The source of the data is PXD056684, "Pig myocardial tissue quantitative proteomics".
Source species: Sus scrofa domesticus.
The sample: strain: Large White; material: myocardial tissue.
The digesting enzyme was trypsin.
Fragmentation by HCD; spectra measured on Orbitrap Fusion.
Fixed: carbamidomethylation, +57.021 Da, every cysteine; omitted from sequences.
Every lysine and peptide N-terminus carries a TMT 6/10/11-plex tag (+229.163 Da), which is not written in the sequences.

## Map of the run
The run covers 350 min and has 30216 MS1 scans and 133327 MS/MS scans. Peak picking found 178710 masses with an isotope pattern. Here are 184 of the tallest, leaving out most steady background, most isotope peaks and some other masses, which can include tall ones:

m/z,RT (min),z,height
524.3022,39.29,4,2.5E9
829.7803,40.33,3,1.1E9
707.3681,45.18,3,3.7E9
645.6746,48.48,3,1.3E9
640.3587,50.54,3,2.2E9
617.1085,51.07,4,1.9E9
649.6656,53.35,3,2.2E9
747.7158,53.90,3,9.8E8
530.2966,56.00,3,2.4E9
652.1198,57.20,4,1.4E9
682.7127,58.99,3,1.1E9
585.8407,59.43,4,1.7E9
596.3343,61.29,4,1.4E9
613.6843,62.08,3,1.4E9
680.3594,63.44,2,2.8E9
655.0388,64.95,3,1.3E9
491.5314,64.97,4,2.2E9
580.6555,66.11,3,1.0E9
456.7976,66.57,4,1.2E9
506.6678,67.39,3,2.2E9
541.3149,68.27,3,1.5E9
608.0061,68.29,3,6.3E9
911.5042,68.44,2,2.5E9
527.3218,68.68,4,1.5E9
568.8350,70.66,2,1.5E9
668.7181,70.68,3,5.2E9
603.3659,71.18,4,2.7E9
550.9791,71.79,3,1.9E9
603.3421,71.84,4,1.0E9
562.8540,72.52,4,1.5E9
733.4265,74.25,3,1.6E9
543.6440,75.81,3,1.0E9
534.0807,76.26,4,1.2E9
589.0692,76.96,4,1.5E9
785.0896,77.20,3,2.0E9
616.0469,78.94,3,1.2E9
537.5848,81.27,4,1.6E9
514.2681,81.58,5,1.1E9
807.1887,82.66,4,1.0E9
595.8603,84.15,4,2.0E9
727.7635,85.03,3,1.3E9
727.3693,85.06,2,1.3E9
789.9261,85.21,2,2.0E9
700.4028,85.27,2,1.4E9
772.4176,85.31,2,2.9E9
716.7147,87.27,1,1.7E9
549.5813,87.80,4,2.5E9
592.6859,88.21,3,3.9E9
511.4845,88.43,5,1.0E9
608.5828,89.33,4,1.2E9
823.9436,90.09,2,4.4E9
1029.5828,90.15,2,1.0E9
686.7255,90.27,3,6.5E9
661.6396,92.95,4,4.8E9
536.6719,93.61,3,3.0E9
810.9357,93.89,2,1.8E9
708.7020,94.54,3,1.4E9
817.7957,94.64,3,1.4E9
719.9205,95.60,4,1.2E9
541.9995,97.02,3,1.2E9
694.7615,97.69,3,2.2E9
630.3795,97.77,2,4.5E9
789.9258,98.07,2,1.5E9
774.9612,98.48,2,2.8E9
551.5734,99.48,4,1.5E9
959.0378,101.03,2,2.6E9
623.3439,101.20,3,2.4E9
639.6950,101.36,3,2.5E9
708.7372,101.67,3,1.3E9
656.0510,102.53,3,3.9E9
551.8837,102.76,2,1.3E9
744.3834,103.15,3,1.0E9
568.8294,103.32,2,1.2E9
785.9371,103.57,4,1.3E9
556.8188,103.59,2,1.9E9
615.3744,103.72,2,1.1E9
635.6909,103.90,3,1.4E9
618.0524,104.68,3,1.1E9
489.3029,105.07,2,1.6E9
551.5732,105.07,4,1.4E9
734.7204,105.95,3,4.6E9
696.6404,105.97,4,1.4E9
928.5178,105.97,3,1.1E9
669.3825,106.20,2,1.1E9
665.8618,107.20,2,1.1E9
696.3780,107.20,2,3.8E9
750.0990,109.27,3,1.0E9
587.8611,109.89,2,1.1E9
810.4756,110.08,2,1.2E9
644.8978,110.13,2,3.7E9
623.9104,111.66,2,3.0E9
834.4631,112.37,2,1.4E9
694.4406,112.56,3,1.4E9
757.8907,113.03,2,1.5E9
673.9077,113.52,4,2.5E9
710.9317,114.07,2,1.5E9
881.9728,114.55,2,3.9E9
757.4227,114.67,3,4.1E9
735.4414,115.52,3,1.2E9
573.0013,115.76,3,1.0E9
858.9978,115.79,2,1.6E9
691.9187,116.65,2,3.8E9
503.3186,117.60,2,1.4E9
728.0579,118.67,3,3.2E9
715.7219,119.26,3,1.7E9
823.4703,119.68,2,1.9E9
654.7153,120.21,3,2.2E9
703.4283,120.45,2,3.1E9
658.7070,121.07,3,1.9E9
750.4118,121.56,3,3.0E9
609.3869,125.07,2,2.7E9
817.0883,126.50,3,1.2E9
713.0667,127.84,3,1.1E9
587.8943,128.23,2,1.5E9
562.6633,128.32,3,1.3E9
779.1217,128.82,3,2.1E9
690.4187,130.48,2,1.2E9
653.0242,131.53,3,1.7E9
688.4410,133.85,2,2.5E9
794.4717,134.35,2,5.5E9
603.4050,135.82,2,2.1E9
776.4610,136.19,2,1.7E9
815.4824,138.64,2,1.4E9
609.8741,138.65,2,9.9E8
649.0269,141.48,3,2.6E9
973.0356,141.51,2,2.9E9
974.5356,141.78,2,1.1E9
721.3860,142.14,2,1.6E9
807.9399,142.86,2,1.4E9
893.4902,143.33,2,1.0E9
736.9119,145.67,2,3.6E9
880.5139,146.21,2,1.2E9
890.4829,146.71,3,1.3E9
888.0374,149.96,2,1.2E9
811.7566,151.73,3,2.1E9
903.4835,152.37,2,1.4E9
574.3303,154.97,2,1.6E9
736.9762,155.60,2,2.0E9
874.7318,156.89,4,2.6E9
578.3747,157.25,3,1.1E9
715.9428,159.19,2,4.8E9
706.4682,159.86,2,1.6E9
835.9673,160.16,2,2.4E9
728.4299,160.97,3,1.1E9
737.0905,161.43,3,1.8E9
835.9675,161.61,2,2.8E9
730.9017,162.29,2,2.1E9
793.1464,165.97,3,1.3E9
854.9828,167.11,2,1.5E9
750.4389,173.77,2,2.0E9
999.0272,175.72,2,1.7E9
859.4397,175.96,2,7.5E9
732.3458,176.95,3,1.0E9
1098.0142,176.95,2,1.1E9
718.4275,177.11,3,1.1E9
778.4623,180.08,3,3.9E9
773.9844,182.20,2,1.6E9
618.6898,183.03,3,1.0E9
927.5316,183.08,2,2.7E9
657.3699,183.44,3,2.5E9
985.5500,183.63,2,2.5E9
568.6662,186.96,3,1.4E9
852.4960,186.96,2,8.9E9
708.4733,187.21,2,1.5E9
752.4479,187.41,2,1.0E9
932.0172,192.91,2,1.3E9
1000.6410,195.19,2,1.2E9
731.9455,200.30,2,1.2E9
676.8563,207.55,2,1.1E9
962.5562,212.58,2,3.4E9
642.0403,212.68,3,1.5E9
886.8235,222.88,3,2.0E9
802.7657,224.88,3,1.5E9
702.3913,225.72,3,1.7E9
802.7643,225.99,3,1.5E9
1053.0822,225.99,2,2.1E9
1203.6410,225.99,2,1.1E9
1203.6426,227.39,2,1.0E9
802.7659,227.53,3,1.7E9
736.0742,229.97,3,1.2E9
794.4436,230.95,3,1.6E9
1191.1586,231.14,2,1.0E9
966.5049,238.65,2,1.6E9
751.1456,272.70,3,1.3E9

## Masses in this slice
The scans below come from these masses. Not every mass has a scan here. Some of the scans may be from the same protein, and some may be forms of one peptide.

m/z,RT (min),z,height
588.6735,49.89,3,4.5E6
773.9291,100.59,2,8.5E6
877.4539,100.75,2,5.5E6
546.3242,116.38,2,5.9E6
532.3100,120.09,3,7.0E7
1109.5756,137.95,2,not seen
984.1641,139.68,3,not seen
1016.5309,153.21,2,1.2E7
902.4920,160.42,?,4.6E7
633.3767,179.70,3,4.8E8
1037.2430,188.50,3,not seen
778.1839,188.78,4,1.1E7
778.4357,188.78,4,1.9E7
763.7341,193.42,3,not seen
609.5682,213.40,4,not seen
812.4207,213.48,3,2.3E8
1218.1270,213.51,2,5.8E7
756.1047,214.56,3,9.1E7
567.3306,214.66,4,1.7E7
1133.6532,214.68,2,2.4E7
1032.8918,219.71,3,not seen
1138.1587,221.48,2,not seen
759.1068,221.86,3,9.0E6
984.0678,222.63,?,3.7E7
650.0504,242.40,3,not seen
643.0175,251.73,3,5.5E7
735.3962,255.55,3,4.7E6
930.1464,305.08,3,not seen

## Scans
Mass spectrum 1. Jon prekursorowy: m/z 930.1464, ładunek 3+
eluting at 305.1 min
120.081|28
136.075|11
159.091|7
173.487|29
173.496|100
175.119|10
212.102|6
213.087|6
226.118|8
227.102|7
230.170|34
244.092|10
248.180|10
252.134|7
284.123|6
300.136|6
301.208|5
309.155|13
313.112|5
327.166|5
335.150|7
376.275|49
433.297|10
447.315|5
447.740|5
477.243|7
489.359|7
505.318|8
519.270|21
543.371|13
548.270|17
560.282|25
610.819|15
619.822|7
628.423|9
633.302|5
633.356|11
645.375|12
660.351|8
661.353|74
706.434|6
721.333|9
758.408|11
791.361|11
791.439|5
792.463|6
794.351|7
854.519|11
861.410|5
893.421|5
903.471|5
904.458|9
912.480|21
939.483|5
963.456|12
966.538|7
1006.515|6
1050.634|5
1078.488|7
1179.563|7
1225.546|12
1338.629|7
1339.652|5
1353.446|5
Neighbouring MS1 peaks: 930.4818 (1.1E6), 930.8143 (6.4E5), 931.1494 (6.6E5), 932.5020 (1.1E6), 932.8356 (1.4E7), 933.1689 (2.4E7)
Best hit: ACSLPPGPQTVLLFDELSDALCR (prob. 0.99)
Source protein: Mitochondrial intermediate peptidase (A0A8D1C7W4)
Labelled peaks:
ion	m/z
Imm-F	120.081
y1	175.119
whole tag	230.170
internal PPG	252.134
b1	301.208
internal PQT-H2O	309.155
internal PQT	327.166
y2	335.150
internal PPGPQ	477.243
y4	519.270
b3	548.270
a4	633.356
b4	661.353
y6	721.333
b5	758.408
b7	912.480
y8	963.456
y9	1078.488
y10	1225.546
y11	1338.629

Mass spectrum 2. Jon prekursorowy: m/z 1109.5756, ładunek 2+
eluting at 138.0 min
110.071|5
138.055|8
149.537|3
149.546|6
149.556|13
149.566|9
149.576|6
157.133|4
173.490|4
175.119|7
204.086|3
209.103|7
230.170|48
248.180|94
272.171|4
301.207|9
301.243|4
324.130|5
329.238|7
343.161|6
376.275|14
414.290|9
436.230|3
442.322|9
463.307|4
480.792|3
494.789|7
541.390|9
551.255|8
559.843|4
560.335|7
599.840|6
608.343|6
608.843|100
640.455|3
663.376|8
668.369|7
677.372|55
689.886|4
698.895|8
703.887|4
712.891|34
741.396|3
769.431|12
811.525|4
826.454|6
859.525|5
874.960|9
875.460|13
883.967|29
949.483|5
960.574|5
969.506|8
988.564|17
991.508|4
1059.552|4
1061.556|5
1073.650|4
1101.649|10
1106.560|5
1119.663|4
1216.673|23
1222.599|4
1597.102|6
Best hit: ALEPEGGEAEEREAGSK with an M+1 precursor (prob. 0.75)
Source protein: Ciliogenesis-associated TTC17-interacting protein (A0A4X1UIL6), if the peptide is right
Labelled peaks:
ion	m/z
whole tag	230.170
b1	301.207
y1	376.275
b2	414.290
y2	463.307
b5	769.431
b6	826.454

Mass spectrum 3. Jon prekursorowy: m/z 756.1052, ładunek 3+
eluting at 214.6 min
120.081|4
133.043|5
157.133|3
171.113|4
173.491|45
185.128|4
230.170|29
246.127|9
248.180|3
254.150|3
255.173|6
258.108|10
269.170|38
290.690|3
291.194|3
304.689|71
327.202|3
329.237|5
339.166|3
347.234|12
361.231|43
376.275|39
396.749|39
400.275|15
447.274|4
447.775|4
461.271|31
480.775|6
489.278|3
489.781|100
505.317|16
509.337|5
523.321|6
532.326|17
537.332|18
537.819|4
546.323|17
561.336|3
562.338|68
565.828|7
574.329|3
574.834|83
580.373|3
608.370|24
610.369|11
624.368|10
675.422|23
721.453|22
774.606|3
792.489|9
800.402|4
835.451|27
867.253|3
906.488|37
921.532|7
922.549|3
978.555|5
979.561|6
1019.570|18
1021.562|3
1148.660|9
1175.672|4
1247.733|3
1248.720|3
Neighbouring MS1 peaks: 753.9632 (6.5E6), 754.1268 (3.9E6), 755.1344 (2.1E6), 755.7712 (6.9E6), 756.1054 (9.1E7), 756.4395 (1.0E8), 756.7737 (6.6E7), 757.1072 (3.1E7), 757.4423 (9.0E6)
Best hit: VAHALAEGLGVIACIGEK (prob. 0.99)
Source protein: Triosephosphate isomerase (TPI1, Q29371)
Labelled peaks:
ion	m/z
Imm-C(cam)	133.043
internal AL-CO	157.133
internal GL	171.113
internal AL	185.128
whole tag	230.170
internal AEG	258.108
b3^2+	269.170
b4^2+	304.689
internal GLGV	327.202
b1	329.237
b5^2+	361.231
y1	376.275
b6^2+	396.749
b2	400.275
b7^2+	461.271
b8-H2O^2+	480.775
b8^2+	489.781
y2	505.317
a3	509.337
b3	537.332
b9^2+	546.323
y3	562.338
b10-H2O^2+	565.828
b10^2+	574.834
a4	580.373
b4	608.370
b11^2+	624.368
y4	675.422
b5	721.453
b6	792.489
y5	835.451
y6	906.488
b7	921.532
b8	978.555
y7	1019.570
b10	1148.660
y9	1175.672
b11	1247.733

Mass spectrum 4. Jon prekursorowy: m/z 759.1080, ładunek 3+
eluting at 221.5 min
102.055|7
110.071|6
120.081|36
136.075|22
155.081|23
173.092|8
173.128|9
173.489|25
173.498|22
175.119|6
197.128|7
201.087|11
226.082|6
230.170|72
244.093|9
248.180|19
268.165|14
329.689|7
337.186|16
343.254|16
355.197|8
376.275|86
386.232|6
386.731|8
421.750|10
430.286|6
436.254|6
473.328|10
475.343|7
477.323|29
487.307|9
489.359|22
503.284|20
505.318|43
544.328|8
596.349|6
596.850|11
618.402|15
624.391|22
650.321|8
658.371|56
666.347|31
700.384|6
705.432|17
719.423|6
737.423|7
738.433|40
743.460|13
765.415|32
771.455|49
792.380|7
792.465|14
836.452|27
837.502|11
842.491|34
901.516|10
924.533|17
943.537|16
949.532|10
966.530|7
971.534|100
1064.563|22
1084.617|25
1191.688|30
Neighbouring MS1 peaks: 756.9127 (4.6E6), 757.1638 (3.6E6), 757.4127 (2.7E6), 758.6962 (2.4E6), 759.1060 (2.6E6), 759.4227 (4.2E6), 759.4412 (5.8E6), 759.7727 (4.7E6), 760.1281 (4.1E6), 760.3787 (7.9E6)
Best hit: SLGGGGLAEIPGLSVNFTK (prob. 0.98)
Source protein: Peroxisomal multifunctional enzyme type 2 (HSD17B4, A0A4X1UAJ1)
Labelled peaks:
ion	m/z
Imm-E	102.055
Imm-F	120.081
internal PG	155.081
internal AE-CO	173.092
internal AE	201.087
whole tag	230.170
internal IPG	268.165
internal PGLS	355.197
y1	376.275
b2	430.286
y2	477.323
b3	487.307
b4	544.328
y9^2+	596.349
y3	624.391
b6	658.371
y4	738.433
a7	743.460
b7	771.455
y5	837.502
b8	842.491
y6	924.533
a9	943.537
b9	971.534
b10	1084.617
y9	1191.688

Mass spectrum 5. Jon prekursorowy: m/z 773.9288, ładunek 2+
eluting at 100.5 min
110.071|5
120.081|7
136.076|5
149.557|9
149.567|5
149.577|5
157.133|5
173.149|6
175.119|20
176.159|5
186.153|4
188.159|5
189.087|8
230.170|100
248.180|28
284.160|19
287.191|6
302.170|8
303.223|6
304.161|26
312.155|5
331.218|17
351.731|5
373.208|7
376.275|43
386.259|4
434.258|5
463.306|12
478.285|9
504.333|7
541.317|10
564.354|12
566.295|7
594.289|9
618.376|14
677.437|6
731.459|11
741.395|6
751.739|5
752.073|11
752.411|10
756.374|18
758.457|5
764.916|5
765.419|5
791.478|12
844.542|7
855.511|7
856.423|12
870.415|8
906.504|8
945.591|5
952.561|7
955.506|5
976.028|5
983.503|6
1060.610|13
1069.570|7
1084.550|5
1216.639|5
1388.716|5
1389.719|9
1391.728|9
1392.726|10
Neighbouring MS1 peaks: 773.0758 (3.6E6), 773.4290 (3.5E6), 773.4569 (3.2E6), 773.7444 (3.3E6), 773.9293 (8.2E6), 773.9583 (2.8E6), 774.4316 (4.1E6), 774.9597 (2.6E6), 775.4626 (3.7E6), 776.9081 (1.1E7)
Best hit: TFYDNLTSK (prob. 0.99)
Source protein: 5'-nucleotidase, cytosolic IA (A0A4X1VW19)
Labelled peaks:
ion	m/z
Imm-F	120.081
Imm-Y	136.076
whole tag	230.170
internal LTS-H2O	284.160
internal LTS	302.170
a1	303.223
b1	331.218
y1	376.275
y2	463.306
b2	478.285
y3	564.354
y4	677.437
b4	756.374
parent-H2O^2+	764.916
parent-NH3^2+	765.419
y5	791.478
b5	870.415
y6	906.504
a6	955.506
b6	983.503
y7	1069.570
b7	1084.550
y8	1216.639

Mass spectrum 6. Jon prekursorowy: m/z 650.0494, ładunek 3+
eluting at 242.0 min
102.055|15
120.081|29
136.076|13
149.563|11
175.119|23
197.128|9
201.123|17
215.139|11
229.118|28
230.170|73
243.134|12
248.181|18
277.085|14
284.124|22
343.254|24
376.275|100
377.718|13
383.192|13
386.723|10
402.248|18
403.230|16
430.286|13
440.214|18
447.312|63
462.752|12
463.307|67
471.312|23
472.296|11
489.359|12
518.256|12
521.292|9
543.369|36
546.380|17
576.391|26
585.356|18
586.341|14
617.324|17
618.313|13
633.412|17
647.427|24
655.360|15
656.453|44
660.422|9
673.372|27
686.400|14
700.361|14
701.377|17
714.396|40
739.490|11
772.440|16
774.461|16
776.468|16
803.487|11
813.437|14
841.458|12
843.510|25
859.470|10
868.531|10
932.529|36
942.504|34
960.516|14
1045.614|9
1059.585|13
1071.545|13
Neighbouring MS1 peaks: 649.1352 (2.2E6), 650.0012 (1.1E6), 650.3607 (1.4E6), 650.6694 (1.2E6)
Best hit: IQDSVSTVIEALSK (prob. 0.99)
Source protein: Peroxisomal multifunctional enzyme type 2 (HSD17B4, A0A4X1UAJ1)
Labelled peaks:
ion	m/z
Imm-E	102.055
whole tag	230.170
b1	343.254
y1	376.275
y2	463.307
b2	471.312
y3	576.391
b3	586.341
y4	647.427
b4-H2O	655.360
b4	673.372
b5	772.440
y5	776.468
b6-H2O	841.458
b6	859.470
a7	932.529
b7-H2O	942.504
b7	960.516
b8	1059.585
Further peaks fit a co-eluting peptide: LQNEIEDLM(+15.99)VDVER/3 at m/z 650.00, with y1 175.119, y3 403.230, y4 518.256, b3 585.356, y5 617.324, b4 714.396, b7 1071.545

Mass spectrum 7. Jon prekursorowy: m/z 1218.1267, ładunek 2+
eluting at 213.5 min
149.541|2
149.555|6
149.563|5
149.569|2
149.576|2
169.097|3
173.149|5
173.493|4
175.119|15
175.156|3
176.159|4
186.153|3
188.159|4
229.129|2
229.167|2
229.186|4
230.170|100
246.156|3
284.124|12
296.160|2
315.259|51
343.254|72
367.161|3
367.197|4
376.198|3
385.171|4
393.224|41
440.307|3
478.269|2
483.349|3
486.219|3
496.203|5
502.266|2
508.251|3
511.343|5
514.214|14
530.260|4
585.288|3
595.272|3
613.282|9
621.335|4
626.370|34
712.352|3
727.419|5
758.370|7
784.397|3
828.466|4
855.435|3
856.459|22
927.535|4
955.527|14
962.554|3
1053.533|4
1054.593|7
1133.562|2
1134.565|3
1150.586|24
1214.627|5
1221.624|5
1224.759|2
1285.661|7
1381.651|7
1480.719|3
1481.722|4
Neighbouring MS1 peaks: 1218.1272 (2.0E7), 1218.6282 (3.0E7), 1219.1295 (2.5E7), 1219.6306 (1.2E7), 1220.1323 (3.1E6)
Best hit: LPADTEVVCAPPTAYIDFAR (prob. 0.99)
Source protein: Triosephosphate isomerase (TPI1, Q29371)
Labelled peaks:
ion	m/z
internal PA	169.097
y1	175.119
y2-NH3	229.129
whole tag	230.170
y2	246.156
internal PAD	284.124
internal PPT	296.160
a1	315.259
b1	343.254
internal APPT	367.197
y3-NH3	376.198
internal PADT	385.171
y3	393.224
b2	440.307
a3	483.349
y4	508.251
b3	511.343
internal PADTE	514.214
internal PPTAY	530.260
internal PADTEV	613.282
y5	621.335
b4	626.370
b5	727.419
y6	784.397
a6	828.466
y7	855.435
b6	856.459
a7	927.535
b7	955.527
y9	1053.533
b8	1054.593
y10-NH3	1133.562
y10-NH3 isotope	1134.565
y10	1150.586
b9	1214.627
y11	1221.624
b10	1285.661
y12	1381.651
y13	1480.719
y13 isotope	1481.722

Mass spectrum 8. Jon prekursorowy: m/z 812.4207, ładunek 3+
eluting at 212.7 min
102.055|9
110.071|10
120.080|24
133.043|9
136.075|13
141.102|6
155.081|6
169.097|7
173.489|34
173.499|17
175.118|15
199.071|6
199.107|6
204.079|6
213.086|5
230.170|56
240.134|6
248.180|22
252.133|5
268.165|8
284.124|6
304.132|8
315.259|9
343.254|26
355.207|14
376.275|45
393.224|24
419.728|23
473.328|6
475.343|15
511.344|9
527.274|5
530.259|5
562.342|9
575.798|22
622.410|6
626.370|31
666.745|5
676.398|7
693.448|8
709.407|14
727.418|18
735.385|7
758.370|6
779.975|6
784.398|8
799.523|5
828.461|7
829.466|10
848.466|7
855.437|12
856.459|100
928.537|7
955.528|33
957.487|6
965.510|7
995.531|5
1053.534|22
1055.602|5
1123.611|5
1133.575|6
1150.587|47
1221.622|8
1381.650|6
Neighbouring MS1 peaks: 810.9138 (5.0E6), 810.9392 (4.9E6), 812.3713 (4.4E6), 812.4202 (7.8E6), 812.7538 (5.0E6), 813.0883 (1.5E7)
Same neutral mass as scan 7, at another charge. The peaks in common include scan 7's y1, y3, y6, y7, y9, y10, y11 and y12.
Best hit: LPADTEVVCAPPTAYIDFAR (prob. 0.99)
Source protein: Triosephosphate isomerase (TPI1, Q29371)
Labelled peaks:
ion	m/z
Imm-E	102.055
Imm-F	120.080
Imm-C(cam)	133.043
Imm-Y	136.075
internal PA-CO	141.102
internal PA	169.097
y1	175.118
internal PT	199.107
whole tag	230.170
internal PAD	284.124
a1	315.259
b1	343.254
y3	393.224
b3	511.344
y9^2+	527.274
internal PPTAY	530.259
y10^2+	575.798
b4	626.370
b5-H2O	709.407
b5	727.418
y6	784.398
a6	828.461
y7	855.437
b6	856.459
b7	955.528
y9	1053.534
y10	1150.587
y11	1221.622
y12	1381.650

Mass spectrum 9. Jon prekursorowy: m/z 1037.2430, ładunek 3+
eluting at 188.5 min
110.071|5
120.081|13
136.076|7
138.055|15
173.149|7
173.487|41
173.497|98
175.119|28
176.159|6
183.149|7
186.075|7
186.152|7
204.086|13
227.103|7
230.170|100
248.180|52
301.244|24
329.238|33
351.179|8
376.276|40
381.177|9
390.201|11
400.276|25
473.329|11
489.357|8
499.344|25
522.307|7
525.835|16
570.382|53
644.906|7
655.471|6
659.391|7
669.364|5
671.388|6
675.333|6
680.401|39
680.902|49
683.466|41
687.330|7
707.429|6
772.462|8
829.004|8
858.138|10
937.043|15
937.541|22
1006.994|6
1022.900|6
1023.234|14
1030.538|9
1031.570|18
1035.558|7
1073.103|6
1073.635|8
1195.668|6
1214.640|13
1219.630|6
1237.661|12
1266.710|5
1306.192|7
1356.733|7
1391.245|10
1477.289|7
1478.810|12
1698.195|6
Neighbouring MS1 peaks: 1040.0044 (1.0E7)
Best hit: VAVAIPNRPPDAILTDTTSLNQAALYR (prob. 0.99)
Source protein: Peroxisomal multifunctional enzyme type 2 (HSD17B4, A0A4X1UAJ1)
Labelled peaks:
ion	m/z
Imm-Y	136.076
y1	175.119
whole tag	230.170
a1	301.244
b1	329.238
internal PPDA	381.177
b2	400.276
b3	499.344
y4	522.307
b8^2+	525.835
b4	570.382
a5	655.471
b11^2+	680.401
b11^2+ isotope	680.902
b5	683.466
b13^2+	772.462
b14^2+	829.004
b16^2+	937.043
b16^2+ isotope	937.541
y19^2+	1030.538
parent-NH3^3+	1031.570
y9	1035.558
y11	1237.661
y24^2+	1306.192
y26^2+	1391.245

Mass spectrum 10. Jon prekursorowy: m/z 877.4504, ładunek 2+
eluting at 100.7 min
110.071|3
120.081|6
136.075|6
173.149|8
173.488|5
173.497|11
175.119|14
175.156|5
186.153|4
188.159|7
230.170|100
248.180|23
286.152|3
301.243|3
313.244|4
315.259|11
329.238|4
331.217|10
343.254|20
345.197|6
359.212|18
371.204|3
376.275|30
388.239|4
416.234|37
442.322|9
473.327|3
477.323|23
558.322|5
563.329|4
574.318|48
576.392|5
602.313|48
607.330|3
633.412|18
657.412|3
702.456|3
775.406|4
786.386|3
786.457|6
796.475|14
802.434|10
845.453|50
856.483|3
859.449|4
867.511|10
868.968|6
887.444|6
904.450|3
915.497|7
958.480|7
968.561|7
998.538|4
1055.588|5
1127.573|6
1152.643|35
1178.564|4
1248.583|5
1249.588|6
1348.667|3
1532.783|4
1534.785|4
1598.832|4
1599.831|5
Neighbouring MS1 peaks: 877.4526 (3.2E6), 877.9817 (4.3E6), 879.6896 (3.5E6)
Best hit: LVSQEEM(+15.99)EFIQR (prob. 0.90)
Source protein: Alpha-ketoglutarate dehydrogenase subunit 4 (KGD4, A0A8D1HL38)
Labelled peaks:
ion	m/z
Imm-F	120.081
y1	175.119
whole tag	230.170
y2-NH3	286.152
a1	315.259
b1	343.254
b2	442.322
y4	563.329
b4	657.412
y6-CH4SO	775.406
b5	786.457
parent-CH4SO^2+	845.453
y7-CH4SO	904.450
b6	915.497
b7-CH4SO	998.538
b8-CH4SO	1127.573
y10-CH4SO	1248.583
y10-CH4SO isotope	1249.588
Further peaks fit a co-eluting peptide: EGWPSTAYGVTK/2 at m/z 877.48, with y1 376.275, b2 416.234, y2 477.323, y3 576.392, b3 602.313, y4 633.412, y5 796.475, y6 867.511, b6 887.444, b7 958.480, y7 968.561, y8 1055.588, y9 1152.643, b9 1178.564

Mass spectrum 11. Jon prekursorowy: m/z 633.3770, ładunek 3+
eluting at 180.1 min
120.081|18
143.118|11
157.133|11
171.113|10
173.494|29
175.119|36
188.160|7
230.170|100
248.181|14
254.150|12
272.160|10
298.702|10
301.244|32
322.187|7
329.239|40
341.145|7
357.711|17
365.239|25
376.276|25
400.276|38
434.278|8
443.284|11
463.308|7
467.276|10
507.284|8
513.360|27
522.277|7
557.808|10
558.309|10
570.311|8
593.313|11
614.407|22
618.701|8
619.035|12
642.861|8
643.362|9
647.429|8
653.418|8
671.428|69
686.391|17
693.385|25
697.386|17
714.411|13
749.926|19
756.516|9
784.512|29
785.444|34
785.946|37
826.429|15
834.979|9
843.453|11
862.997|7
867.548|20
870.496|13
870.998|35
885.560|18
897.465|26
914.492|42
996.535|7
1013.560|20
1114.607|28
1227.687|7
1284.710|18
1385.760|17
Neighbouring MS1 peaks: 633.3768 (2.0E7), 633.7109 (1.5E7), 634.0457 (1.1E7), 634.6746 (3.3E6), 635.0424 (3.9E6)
Best hit: VALGTLLHCQSLK (prob. 0.80)
Source protein: Elongation factor Ts, mitochondrial (TSFM, A0A8D1KUS8), if the peptide is right
Labelled peaks:
ion	m/z
whole tag	230.170
a1	301.244
b1	329.239
y1	376.276
b2	400.276
b3	513.360
y7^2+	557.808
y7^2+ isotope	558.309
b5-H2O	653.418
b5	671.428
y10^2+	693.385
y11^2+	749.926
b6	784.512
y12^2+	785.444
y12^2+ isotope	785.946
y7	1114.607
y8	1227.687
y10	1385.760

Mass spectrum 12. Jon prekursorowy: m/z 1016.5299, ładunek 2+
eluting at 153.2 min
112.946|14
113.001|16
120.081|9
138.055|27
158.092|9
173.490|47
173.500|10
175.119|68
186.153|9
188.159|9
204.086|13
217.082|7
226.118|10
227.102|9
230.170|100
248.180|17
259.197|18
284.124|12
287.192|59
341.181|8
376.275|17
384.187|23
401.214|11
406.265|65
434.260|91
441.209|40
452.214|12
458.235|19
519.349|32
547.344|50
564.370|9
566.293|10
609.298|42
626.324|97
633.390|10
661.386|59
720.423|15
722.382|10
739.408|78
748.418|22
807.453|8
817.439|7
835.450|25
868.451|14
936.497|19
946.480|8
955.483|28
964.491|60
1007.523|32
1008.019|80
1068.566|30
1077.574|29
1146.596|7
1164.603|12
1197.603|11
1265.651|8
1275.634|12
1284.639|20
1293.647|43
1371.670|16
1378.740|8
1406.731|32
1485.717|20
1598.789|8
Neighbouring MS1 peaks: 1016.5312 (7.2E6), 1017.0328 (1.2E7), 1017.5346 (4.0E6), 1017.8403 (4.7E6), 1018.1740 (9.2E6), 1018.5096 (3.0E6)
Best hit: GFLNSSELSELPAGPER (prob. 0.99)
Source protein: Elongation factor Ts, mitochondrial (TSFM, A0A8D1KUS8)
Labelled peaks:
ion	m/z
Imm-F	120.081
y1-NH3	158.092
y1	175.119
internal SE	217.082
internal PAG	226.118
internal PE	227.102
whole tag	230.170
a1	259.197
internal GPE	284.124
b1	287.192
y3-NH3	384.187
y3	401.214
a2	406.265
b2	434.260
y4-NH3	441.209
internal PAGPE	452.214
y4	458.235
a3	519.349
b3	547.344
y6-NH3	609.298
y6	626.324
a4	633.390
b4	661.386
a5	720.423
y7-NH3	722.382
y7	739.408
b5	748.418
a6	807.453
b6-H2O	817.439
b6	835.450
y8	868.451
a7	936.497
b7-H2O	946.480
y9	955.483
b7	964.491
parent-H2O^2+	1007.523
parent-NH3^2+	1008.019
y10	1068.566
b8	1077.574
b9-H2O	1146.596
b9	1164.603
y11	1197.603
a10	1265.651
b10-H2O	1275.634
y12	1284.639
b10	1293.647
y13	1371.670
a11	1378.740
b11	1406.731
y14	1485.717
y15	1598.789

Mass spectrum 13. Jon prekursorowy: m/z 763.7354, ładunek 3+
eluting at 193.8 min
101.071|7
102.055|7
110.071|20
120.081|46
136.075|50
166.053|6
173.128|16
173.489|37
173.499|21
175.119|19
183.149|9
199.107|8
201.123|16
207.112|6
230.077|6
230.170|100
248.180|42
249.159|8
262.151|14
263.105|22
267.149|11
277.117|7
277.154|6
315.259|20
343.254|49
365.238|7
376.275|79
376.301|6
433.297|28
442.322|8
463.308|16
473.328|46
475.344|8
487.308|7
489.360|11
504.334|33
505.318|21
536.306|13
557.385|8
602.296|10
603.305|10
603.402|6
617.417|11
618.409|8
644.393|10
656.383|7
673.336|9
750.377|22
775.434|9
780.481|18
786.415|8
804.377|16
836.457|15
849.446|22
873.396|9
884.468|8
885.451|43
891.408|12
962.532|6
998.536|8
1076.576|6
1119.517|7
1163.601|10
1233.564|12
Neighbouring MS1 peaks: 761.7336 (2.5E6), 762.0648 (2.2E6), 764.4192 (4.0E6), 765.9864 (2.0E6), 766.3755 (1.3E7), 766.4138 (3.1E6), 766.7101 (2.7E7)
Best hit: IPSEGGDLQSNLVFEEIGR (prob. 0.99)
Source protein: Peroxisomal multifunctional enzyme type 2 (HSD17B4, A0A4X1UAJ1)
Labelled peaks:
ion	m/z
Imm-Q	101.071
Imm-E	102.055
Imm-F	120.081
y1	175.119
internal GGD	230.077
whole tag	230.170
a1	315.259
b1	343.254
y5	603.305
b4	656.383
y6	750.377
y7	849.446
b7	885.451
y8	962.532
b8	998.536
y9	1076.576
y10	1163.601
Further peaks fit a co-eluting peptide: GEADAMSLDGGYIYIAGK/3 at m/z 763.73, with y1 376.275, y2 433.297, y3 504.334, b4 602.296, y4 617.417, b5 673.336, y5 780.481, b6 804.377, b7 891.408, b9 1119.517, b11 1233.564

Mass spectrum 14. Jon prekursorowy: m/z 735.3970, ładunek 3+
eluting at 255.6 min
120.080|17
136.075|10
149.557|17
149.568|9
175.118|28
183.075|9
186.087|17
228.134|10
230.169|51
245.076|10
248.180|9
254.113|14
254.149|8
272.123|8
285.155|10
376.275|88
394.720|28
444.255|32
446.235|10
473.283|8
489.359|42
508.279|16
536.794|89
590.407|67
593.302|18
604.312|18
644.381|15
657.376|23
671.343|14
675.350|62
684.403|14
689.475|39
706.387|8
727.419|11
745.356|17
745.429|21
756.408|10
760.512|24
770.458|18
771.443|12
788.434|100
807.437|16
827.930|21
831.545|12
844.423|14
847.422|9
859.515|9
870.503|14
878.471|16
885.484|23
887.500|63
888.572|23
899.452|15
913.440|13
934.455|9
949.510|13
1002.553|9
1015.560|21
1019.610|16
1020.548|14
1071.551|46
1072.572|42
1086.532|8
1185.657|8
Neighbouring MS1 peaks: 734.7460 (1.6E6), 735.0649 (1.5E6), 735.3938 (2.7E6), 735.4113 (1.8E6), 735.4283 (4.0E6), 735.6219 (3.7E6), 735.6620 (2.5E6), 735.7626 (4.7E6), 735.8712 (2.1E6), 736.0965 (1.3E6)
Best hit: VQEAIDEGIAAATIFSPSR (prob. 0.99)
Source protein: 5'-nucleotidase, cytosolic IA (A0A4X1VW19)
Labelled peaks:
ion	m/z
Imm-F	120.080
y1	175.118
whole tag	230.169
y4	446.235
y5	593.302
b4	657.376
y6	706.387
b5	770.458
y7	807.437
y8	878.471
b6	885.484
y9	949.510
y10	1020.548
b8	1071.551
Further peaks fit a co-eluting peptide: STGEALVQGLMGAAVTLK/3 at m/z 735.43, with y1 376.275, y2 489.359, y3 590.407, b4 604.312, b5 675.350, y4 689.475, y5 760.512, b6 788.434, y6 831.545, b7 887.500, y7 888.572, b8 1015.560, y8 1019.610

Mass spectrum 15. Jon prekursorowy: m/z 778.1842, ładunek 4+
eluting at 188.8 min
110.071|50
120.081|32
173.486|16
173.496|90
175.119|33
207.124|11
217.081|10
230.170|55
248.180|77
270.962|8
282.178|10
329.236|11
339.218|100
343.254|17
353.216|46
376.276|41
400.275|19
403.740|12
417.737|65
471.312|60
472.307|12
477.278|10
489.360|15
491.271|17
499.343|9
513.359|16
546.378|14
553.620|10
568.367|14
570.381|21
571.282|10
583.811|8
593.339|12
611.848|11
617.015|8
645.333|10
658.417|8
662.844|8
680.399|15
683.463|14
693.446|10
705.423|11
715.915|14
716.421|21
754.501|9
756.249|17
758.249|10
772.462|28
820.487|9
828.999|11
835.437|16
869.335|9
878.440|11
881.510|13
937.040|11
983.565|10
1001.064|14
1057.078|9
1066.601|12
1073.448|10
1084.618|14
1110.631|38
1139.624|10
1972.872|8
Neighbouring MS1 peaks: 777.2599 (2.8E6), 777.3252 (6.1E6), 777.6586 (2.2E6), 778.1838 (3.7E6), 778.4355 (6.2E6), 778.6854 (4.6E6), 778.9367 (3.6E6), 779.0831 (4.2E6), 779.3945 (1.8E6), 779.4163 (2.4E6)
Same neutral mass as scan 9, in a different charge state and at about the same time. The peaks in common include scan 9's b3, b4, b5, b11^2+, b13^2+, b14^2+, b16^2+ and y1.
Best hit: VAVAIPNRPPDAILTDTTSLNQAALYR (prob. 0.99)
Source protein: Peroxisomal multifunctional enzyme type 2 (HSD17B4, A0A4X1UAJ1)
Labelled peaks:
ion	m/z
y1	175.119
whole tag	230.170
b1	329.236
b2	400.275
b3	499.343
b4	570.381
y5	593.339
b11^2+	680.399
b5	683.463
b12^2+	715.915
b12^2+ isotope	716.421
b13^2+	772.462
b14-NH3^2+	820.487
b14^2+	828.999
y7	835.437
b16^2+	937.040
Further peaks fit a co-eluting peptide: VAIQLNDTHPALAIPELMR/3 at m/z 777.77, with b3 513.359, y5 645.333, b5 754.501, b7 983.565, b8 1084.618, y10 1110.631

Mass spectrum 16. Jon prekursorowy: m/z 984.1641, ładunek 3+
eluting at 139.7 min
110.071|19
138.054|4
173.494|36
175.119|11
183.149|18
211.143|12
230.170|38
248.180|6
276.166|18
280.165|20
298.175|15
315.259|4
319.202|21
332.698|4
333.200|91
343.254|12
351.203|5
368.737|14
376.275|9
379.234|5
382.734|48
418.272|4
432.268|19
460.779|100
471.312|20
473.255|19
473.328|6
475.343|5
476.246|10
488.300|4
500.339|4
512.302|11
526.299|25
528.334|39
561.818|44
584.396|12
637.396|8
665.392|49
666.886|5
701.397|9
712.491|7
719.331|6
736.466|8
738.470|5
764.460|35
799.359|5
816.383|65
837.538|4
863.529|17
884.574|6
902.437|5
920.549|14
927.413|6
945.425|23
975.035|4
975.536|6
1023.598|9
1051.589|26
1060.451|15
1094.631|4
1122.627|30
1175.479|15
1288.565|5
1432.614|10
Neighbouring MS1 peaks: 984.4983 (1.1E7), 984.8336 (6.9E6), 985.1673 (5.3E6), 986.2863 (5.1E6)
Best hit: LGQHVVGMAPLSVGSLDDEPGGEAETR (prob. 0.99)
Source protein: Elongation factor Ts, mitochondrial (TSFM, A0A8D1KUS8)
Labelled peaks:
ion	m/z
Imm-H	110.071
y1	175.119
internal PL-CO	183.149
internal PL	211.143
whole tag	230.170
y2	276.166
internal PLS-H2O	280.165
internal PLS	298.175
a1	315.259
b4^2+	333.200
b1	343.254
b5^2+	382.734
b6^2+	432.268
b7^2+	460.779
y4	476.246
a3	500.339
b8^2+	526.299
b3	528.334
b9^2+	561.818
a4	637.396
b4	665.392
b11^2+	666.886
b12-H2O^2+	701.397
y7	719.331
a5	736.466
b5	764.460
y8-NH3	799.359
y8	816.383
b6	863.529
b7	920.549
y9-H2O	927.413
y9	945.425
a8	1023.598
b8	1051.589
y10	1060.451
a9	1094.631
b9	1122.627
y11	1175.479
y12	1288.565
y14	1432.614

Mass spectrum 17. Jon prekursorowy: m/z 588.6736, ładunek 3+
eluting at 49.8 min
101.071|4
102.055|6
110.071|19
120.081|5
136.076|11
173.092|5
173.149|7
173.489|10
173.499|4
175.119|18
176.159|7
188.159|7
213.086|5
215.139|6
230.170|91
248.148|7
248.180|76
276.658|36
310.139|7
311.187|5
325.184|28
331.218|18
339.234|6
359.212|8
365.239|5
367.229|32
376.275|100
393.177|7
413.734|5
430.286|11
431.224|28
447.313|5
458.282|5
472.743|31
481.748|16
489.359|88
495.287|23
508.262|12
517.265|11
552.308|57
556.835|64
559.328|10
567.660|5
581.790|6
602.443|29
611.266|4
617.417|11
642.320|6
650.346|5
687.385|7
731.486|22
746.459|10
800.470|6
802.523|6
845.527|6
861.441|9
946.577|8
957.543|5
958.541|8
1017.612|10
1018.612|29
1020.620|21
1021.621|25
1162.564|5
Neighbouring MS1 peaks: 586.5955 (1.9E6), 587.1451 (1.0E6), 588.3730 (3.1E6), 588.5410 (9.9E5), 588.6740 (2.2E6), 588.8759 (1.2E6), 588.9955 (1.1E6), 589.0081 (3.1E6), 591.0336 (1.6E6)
Best hit: HQGPPDTAEIIK (prob. 0.99)
Source protein: Alpha-ketoglutarate dehydrogenase subunit 4 (KGD4, A0A8D1HL38)
Labelled peaks:
ion	m/z
Imm-Q	101.071
Imm-E	102.055
Imm-H	110.071
internal TA	173.092
internal PD	213.086
whole tag	230.170
b2^2+	248.148
b3^2+	276.658
internal PPD	310.139
b4^2+	325.184
a1	339.234
b1	367.229
y1	376.275
b6^2+	431.224
b7-H2O^2+	472.743
b7^2+	481.748
y2	489.359
b2	495.287
b8-H2O^2+	508.262
b8^2+	517.265
b3	552.308
b9^2+	581.790
y3	602.443
internal PPDTAE	611.266
y4	731.486
y5	802.523
b6	861.441
b9	1162.564

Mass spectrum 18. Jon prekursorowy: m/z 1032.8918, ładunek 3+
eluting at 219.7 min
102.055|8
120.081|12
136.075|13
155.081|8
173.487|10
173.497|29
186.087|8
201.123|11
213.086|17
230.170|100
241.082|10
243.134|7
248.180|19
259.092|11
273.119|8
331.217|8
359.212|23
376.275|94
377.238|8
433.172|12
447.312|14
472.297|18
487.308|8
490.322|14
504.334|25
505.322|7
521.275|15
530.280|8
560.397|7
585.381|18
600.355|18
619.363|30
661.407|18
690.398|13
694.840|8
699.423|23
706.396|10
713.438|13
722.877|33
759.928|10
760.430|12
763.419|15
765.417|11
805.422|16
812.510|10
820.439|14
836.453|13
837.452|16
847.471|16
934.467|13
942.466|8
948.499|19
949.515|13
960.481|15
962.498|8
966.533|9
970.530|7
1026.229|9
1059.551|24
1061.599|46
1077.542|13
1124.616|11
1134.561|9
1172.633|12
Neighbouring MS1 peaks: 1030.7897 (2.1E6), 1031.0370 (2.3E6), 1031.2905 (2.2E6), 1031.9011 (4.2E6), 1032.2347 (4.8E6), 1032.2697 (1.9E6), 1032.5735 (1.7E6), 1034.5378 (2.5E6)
Best hit: VQETGDTVISNAYVDLVPTSDTLAK with an M+2 precursor (prob. 0.90)
Source protein: Peroxisomal multifunctional enzyme type 2 (HSD17B4, A0A4X1UAJ1)
Labelled peaks:
ion	m/z
Imm-E	102.055
Imm-Y	136.075
whole tag	230.170
internal SNA	273.119
y1	376.275
y2	447.312
y3	560.397
b7-H2O	942.466
b7	960.481
b8	1059.551
y8	1061.599
b9	1172.633

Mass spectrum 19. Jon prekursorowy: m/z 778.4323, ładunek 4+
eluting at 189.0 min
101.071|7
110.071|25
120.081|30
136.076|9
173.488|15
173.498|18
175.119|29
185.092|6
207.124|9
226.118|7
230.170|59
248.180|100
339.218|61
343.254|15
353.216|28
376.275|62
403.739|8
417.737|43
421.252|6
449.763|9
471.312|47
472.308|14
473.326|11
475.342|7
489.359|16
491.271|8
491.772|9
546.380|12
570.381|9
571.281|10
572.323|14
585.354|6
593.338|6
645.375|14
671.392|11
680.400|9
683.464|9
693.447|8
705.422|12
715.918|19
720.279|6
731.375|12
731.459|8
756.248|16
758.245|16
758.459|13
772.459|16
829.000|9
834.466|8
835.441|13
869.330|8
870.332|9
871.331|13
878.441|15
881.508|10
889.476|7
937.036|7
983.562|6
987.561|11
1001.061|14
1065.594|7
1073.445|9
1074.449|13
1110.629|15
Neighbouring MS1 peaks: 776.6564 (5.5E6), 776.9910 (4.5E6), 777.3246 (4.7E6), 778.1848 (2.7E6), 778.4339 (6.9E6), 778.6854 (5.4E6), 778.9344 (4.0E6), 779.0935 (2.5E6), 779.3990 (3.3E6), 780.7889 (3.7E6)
Best hit: VAVAIPNRPPDAILTDTTSLNQAALYR with an M+1 precursor (prob. 0.75) / VAVAIPNRPPDAILTDTTSLN(+0.98)QAALYR (prob. 0.05) / VAVAIPNRPPDAILTDTTSLNQ(+0.98)AALYR (prob. 0.05)
Either deamidation, or the instrument picked a heavier isotope.
Source protein: Peroxisomal multifunctional enzyme type 2 (HSD17B4, A0A4X1UAJ1)
Labelled peaks (first sequence):
ion	m/z
Imm-Q	101.071
Imm-Y	136.076
y1	175.119
whole tag	230.170
b4	570.381
y5	593.338
b11-H2O^2+	671.392
b11^2+	680.400
b5	683.464
b12^2+	715.918
b13^2+	772.459
b14^2+	829.000
y7	835.441
b16^2+	937.036
b17^2+	987.561

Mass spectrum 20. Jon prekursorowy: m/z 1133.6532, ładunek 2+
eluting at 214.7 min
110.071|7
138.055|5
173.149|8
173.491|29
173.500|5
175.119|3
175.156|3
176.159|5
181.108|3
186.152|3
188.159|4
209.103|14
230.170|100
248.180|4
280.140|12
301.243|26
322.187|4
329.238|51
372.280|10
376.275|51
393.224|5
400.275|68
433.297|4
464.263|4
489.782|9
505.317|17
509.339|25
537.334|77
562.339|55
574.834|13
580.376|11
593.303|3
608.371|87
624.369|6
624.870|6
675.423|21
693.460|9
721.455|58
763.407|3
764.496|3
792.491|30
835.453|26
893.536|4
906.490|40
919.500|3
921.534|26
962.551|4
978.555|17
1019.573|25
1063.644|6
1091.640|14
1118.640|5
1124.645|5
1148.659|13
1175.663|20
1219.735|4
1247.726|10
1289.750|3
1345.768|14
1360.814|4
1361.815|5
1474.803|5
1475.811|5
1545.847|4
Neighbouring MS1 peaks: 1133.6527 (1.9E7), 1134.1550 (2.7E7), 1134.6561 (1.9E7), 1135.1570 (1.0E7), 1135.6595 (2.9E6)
The same neutral mass as scan 3, in a different charge state and at about the same time. Shared peaks include that scan's y1, y2, y3, y4, y5, y6, y7 and y9.
Best hit: VAHALAEGLGVIACIGEK (prob. 0.99)
Source protein: Triosephosphate isomerase (TPI1, Q29371)
Labelled peaks:
ion	m/z
Imm-H	110.071
internal AH-CO	181.108
internal AH	209.103
whole tag	230.170
internal AHA	280.140
a1	301.243
internal HAL	322.187
b1	329.238
a2	372.280
y1	376.275
internal AHAL	393.224
b2	400.275
y2	505.317
a3	509.339
b3	537.334
y3	562.339
b10^2+	574.834
a4	580.376
b4	608.371
b11^2+	624.369
b11^2+ isotope	624.870
y4	675.423
a5	693.460
b5	721.455
a6	764.496
b6	792.491
y5	835.453
a7	893.536
y6	906.490
b7	921.534
b8	978.555
y7	1019.573
a9	1063.644
b9	1091.640
y8	1118.640
parent-H2O^2+	1124.645
b10	1148.659
y9	1175.663
a11	1219.735
b11	1247.726
y11	1345.768
b12	1360.814
b12 isotope	1361.815
y12	1474.803
y12 isotope	1475.811
y13	1545.847

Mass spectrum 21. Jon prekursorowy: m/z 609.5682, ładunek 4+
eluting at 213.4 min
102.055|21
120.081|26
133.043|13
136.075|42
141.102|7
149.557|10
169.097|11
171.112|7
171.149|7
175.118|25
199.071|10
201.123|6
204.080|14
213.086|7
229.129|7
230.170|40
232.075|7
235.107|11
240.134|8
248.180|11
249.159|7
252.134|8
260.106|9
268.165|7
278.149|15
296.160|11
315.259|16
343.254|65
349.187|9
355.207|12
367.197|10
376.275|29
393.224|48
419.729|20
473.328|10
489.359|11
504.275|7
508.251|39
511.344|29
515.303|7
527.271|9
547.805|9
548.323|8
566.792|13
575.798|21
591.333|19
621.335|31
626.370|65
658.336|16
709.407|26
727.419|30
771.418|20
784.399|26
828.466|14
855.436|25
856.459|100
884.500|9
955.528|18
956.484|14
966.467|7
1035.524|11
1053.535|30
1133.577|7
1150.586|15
The same neutral mass as scan 8, at another charge. Recurring here: that scan's y1, y3, y6, y7, y9, y9^2+, y10 and y10^2+.
Best hit: LPADTEVVCAPPTAYIDFAR (prob. 0.99)
Source protein: Triosephosphate isomerase (TPI1, Q29371)
Labelled peaks:
ion	m/z
Imm-E	102.055
Imm-F	120.081
Imm-C(cam)	133.043
Imm-Y	136.075
internal PA-CO	141.102
internal PA	169.097
y1	175.118
internal CA-CO	204.080
y2-NH3	229.129
whole tag	230.170
internal CA	232.075
internal AY	235.107
internal VC	260.106
internal PPT-H2O	278.149
internal PPT	296.160
a1	315.259
b1	343.254
internal APPT	367.197
y3	393.224
y4	508.251
b3	511.344
y9^2+	527.271
y10-H2O^2+	566.792
y10^2+	575.798
y5	621.335
b4	626.370
b5-H2O	709.407
b5	727.419
y6	784.399
a6	828.466
y7	855.436
b6	856.459
b7	955.528
y8	956.484
y9-H2O	1035.524
y9	1053.535
y10	1150.586

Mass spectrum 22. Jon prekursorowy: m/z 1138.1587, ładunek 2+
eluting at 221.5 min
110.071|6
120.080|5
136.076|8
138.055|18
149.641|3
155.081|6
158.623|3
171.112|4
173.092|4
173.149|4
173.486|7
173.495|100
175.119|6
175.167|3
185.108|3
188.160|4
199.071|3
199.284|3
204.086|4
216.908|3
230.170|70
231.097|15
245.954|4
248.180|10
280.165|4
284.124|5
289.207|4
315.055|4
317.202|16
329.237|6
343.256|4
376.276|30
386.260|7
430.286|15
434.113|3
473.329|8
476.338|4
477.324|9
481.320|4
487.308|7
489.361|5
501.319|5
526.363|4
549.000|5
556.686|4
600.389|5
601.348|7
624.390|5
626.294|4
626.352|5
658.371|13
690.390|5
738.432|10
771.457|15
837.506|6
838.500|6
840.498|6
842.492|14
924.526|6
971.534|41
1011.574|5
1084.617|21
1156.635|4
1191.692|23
The same neutral mass as scan 4, at another charge and at about the same time. The peaks in common include that scan's b10, y1, y2, y3, y4, y5, y6 and y9.
Best hit: SLGGGGLAEIPGLSVNFTK (prob. 0.99)
Source protein: Peroxisomal multifunctional enzyme type 2 (HSD17B4, A0A4X1UAJ1)
Labelled peaks:
ion	m/z
Imm-F	120.080
whole tag	230.170
a1	289.207
b1	317.202
y1	376.276
b2	430.286
y2	477.324
b3	487.308
b5	601.348
y3	624.390
b6	658.371
y4	738.432
b7	771.457
y5	837.506
b8	842.492
y6	924.526
b9	971.534
b10	1084.617
y9	1191.692

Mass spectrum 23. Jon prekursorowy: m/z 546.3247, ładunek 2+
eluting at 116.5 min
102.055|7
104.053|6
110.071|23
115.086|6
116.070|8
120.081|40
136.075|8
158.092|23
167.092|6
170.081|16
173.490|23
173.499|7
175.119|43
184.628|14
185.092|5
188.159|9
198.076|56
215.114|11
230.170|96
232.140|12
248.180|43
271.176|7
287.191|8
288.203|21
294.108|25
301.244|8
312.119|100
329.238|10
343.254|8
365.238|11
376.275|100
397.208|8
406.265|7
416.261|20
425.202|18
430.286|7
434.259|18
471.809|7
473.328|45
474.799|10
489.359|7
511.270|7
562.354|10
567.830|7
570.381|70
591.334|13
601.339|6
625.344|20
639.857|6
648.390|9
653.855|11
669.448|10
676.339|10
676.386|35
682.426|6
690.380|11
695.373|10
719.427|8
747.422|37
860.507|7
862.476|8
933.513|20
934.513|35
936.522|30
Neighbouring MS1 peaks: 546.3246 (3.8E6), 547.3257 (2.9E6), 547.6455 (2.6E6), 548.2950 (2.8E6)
Best hit: GFLEALGR (prob. 0.99)
Source protein: 5'-nucleotidase, cytosolic IA (A0A4X1VW19)
Labelled peaks:
ion	m/z
Imm-E	102.055
Imm-F	120.081
y1-NH3	158.092
y1	175.119
y2-NH3	215.114
whole tag	230.170
y2	232.140
b1	287.191
a2	406.265
y4	416.261
b2	434.259
a4	648.390
b4	676.386
a5	719.427
b5	747.422
b6	860.507

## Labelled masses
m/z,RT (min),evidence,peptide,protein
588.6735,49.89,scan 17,HQGPPDTAEIIK,KGD4
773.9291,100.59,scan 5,TFYDNLTSK,"5'-nucleotidase, cytosolic IA (A0A4X1VW19)"
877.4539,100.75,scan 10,LVSQEEM(+15.99)EFIQR,KGD4
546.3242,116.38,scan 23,GFLEALGR,"5'-nucleotidase, cytosolic IA (A0A4X1VW19)"
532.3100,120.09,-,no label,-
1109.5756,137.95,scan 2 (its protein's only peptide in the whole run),ALEPEGGEAEEREAGSK with an M+1 precursor (uncertain),"Ciliogenesis-associated TTC17-interacting protein (A0A4X1UIL6), if the peptide is right (rests on one peptide)"
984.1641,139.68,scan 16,LGQHVVGMAPLSVGSLDDEPGGEAETR,TSFM
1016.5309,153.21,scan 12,GFLNSSELSELPAGPER,TSFM
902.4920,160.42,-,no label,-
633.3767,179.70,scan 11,VALGTLLHCQSLK (uncertain),"TSFM, if the peptide is right"
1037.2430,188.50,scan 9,VAVAIPNRPPDAILTDTTSLNQAALYR,HSD17B4
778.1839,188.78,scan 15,VAVAIPNRPPDAILTDTTSLNQAALYR,HSD17B4
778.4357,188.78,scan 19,VAVAIPNRPPDAILTDTTSLNQAALYR with an M+1 precursor (uncertain),HSD17B4
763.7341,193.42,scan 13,IPSEGGDLQSNLVFEEIGR,HSD17B4
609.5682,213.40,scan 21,LPADTEVVCAPPTAYIDFAR,TPI1
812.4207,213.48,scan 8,LPADTEVVCAPPTAYIDFAR,TPI1
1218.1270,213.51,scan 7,LPADTEVVCAPPTAYIDFAR,TPI1
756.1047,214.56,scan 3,VAHALAEGLGVIACIGEK,TPI1
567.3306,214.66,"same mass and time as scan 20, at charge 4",VAHALAEGLGVIACIGEK,TPI1
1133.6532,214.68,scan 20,VAHALAEGLGVIACIGEK,TPI1
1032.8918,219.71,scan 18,VQETGDTVISNAYVDLVPTSDTLAK with an M+2 precursor,HSD17B4
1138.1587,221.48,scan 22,SLGGGGLAEIPGLSVNFTK,HSD17B4
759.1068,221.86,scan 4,SLGGGGLAEIPGLSVNFTK,HSD17B4
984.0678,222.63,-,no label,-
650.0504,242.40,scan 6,IQDSVSTVIEALSK,HSD17B4
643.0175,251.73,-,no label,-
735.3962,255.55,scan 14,VQEAIDEGIAAATIFSPSR,"5'-nucleotidase, cytosolic IA (A0A4X1VW19)"
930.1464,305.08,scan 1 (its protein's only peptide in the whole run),ACSLPPGPQTVLLFDELSDALCR,Mitochondrial intermediate peptidase (A0A8D1C7W4) (rests on one peptide)

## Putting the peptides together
- Scans 3, 7, 8, 20 and 21: 2 peptides of Triosephosphate isomerase (TPI1, Q29371). These scans cover residues 34-53 and 114-131 of its 248 residues.
- Scans 4, 6, 9, 13, 15, 18, 19 and 22: 5 peptides of Peroxisomal multifunctional enzyme type 2 (HSD17B4, A0A4X1UAJ1). These scans cover residues 288-301, 386-404, 481-507 and 591-634 of its 737 residues.
- Scans 5, 14 and 23: 3 peptides of 5'-nucleotidase, cytosolic IA (A0A4X1VW19). These scans cover residues 207-215, 354-372 and 427-434 of its 543 residues.
- Scans 10 and 17: 2 peptides of Alpha-ketoglutarate dehydrogenase subunit 4 (KGD4, A0A8D1HL38). These scans cover residues 113-124 and 134-145 of its 149 residues.
- Scans 12 and 16: 2 peptides of Elongation factor Ts, mitochondrial (TSFM, A0A8D1KUS8). These scans cover residues 220-236 and 314-340 of its 383 residues. Scan 11 may belong here too.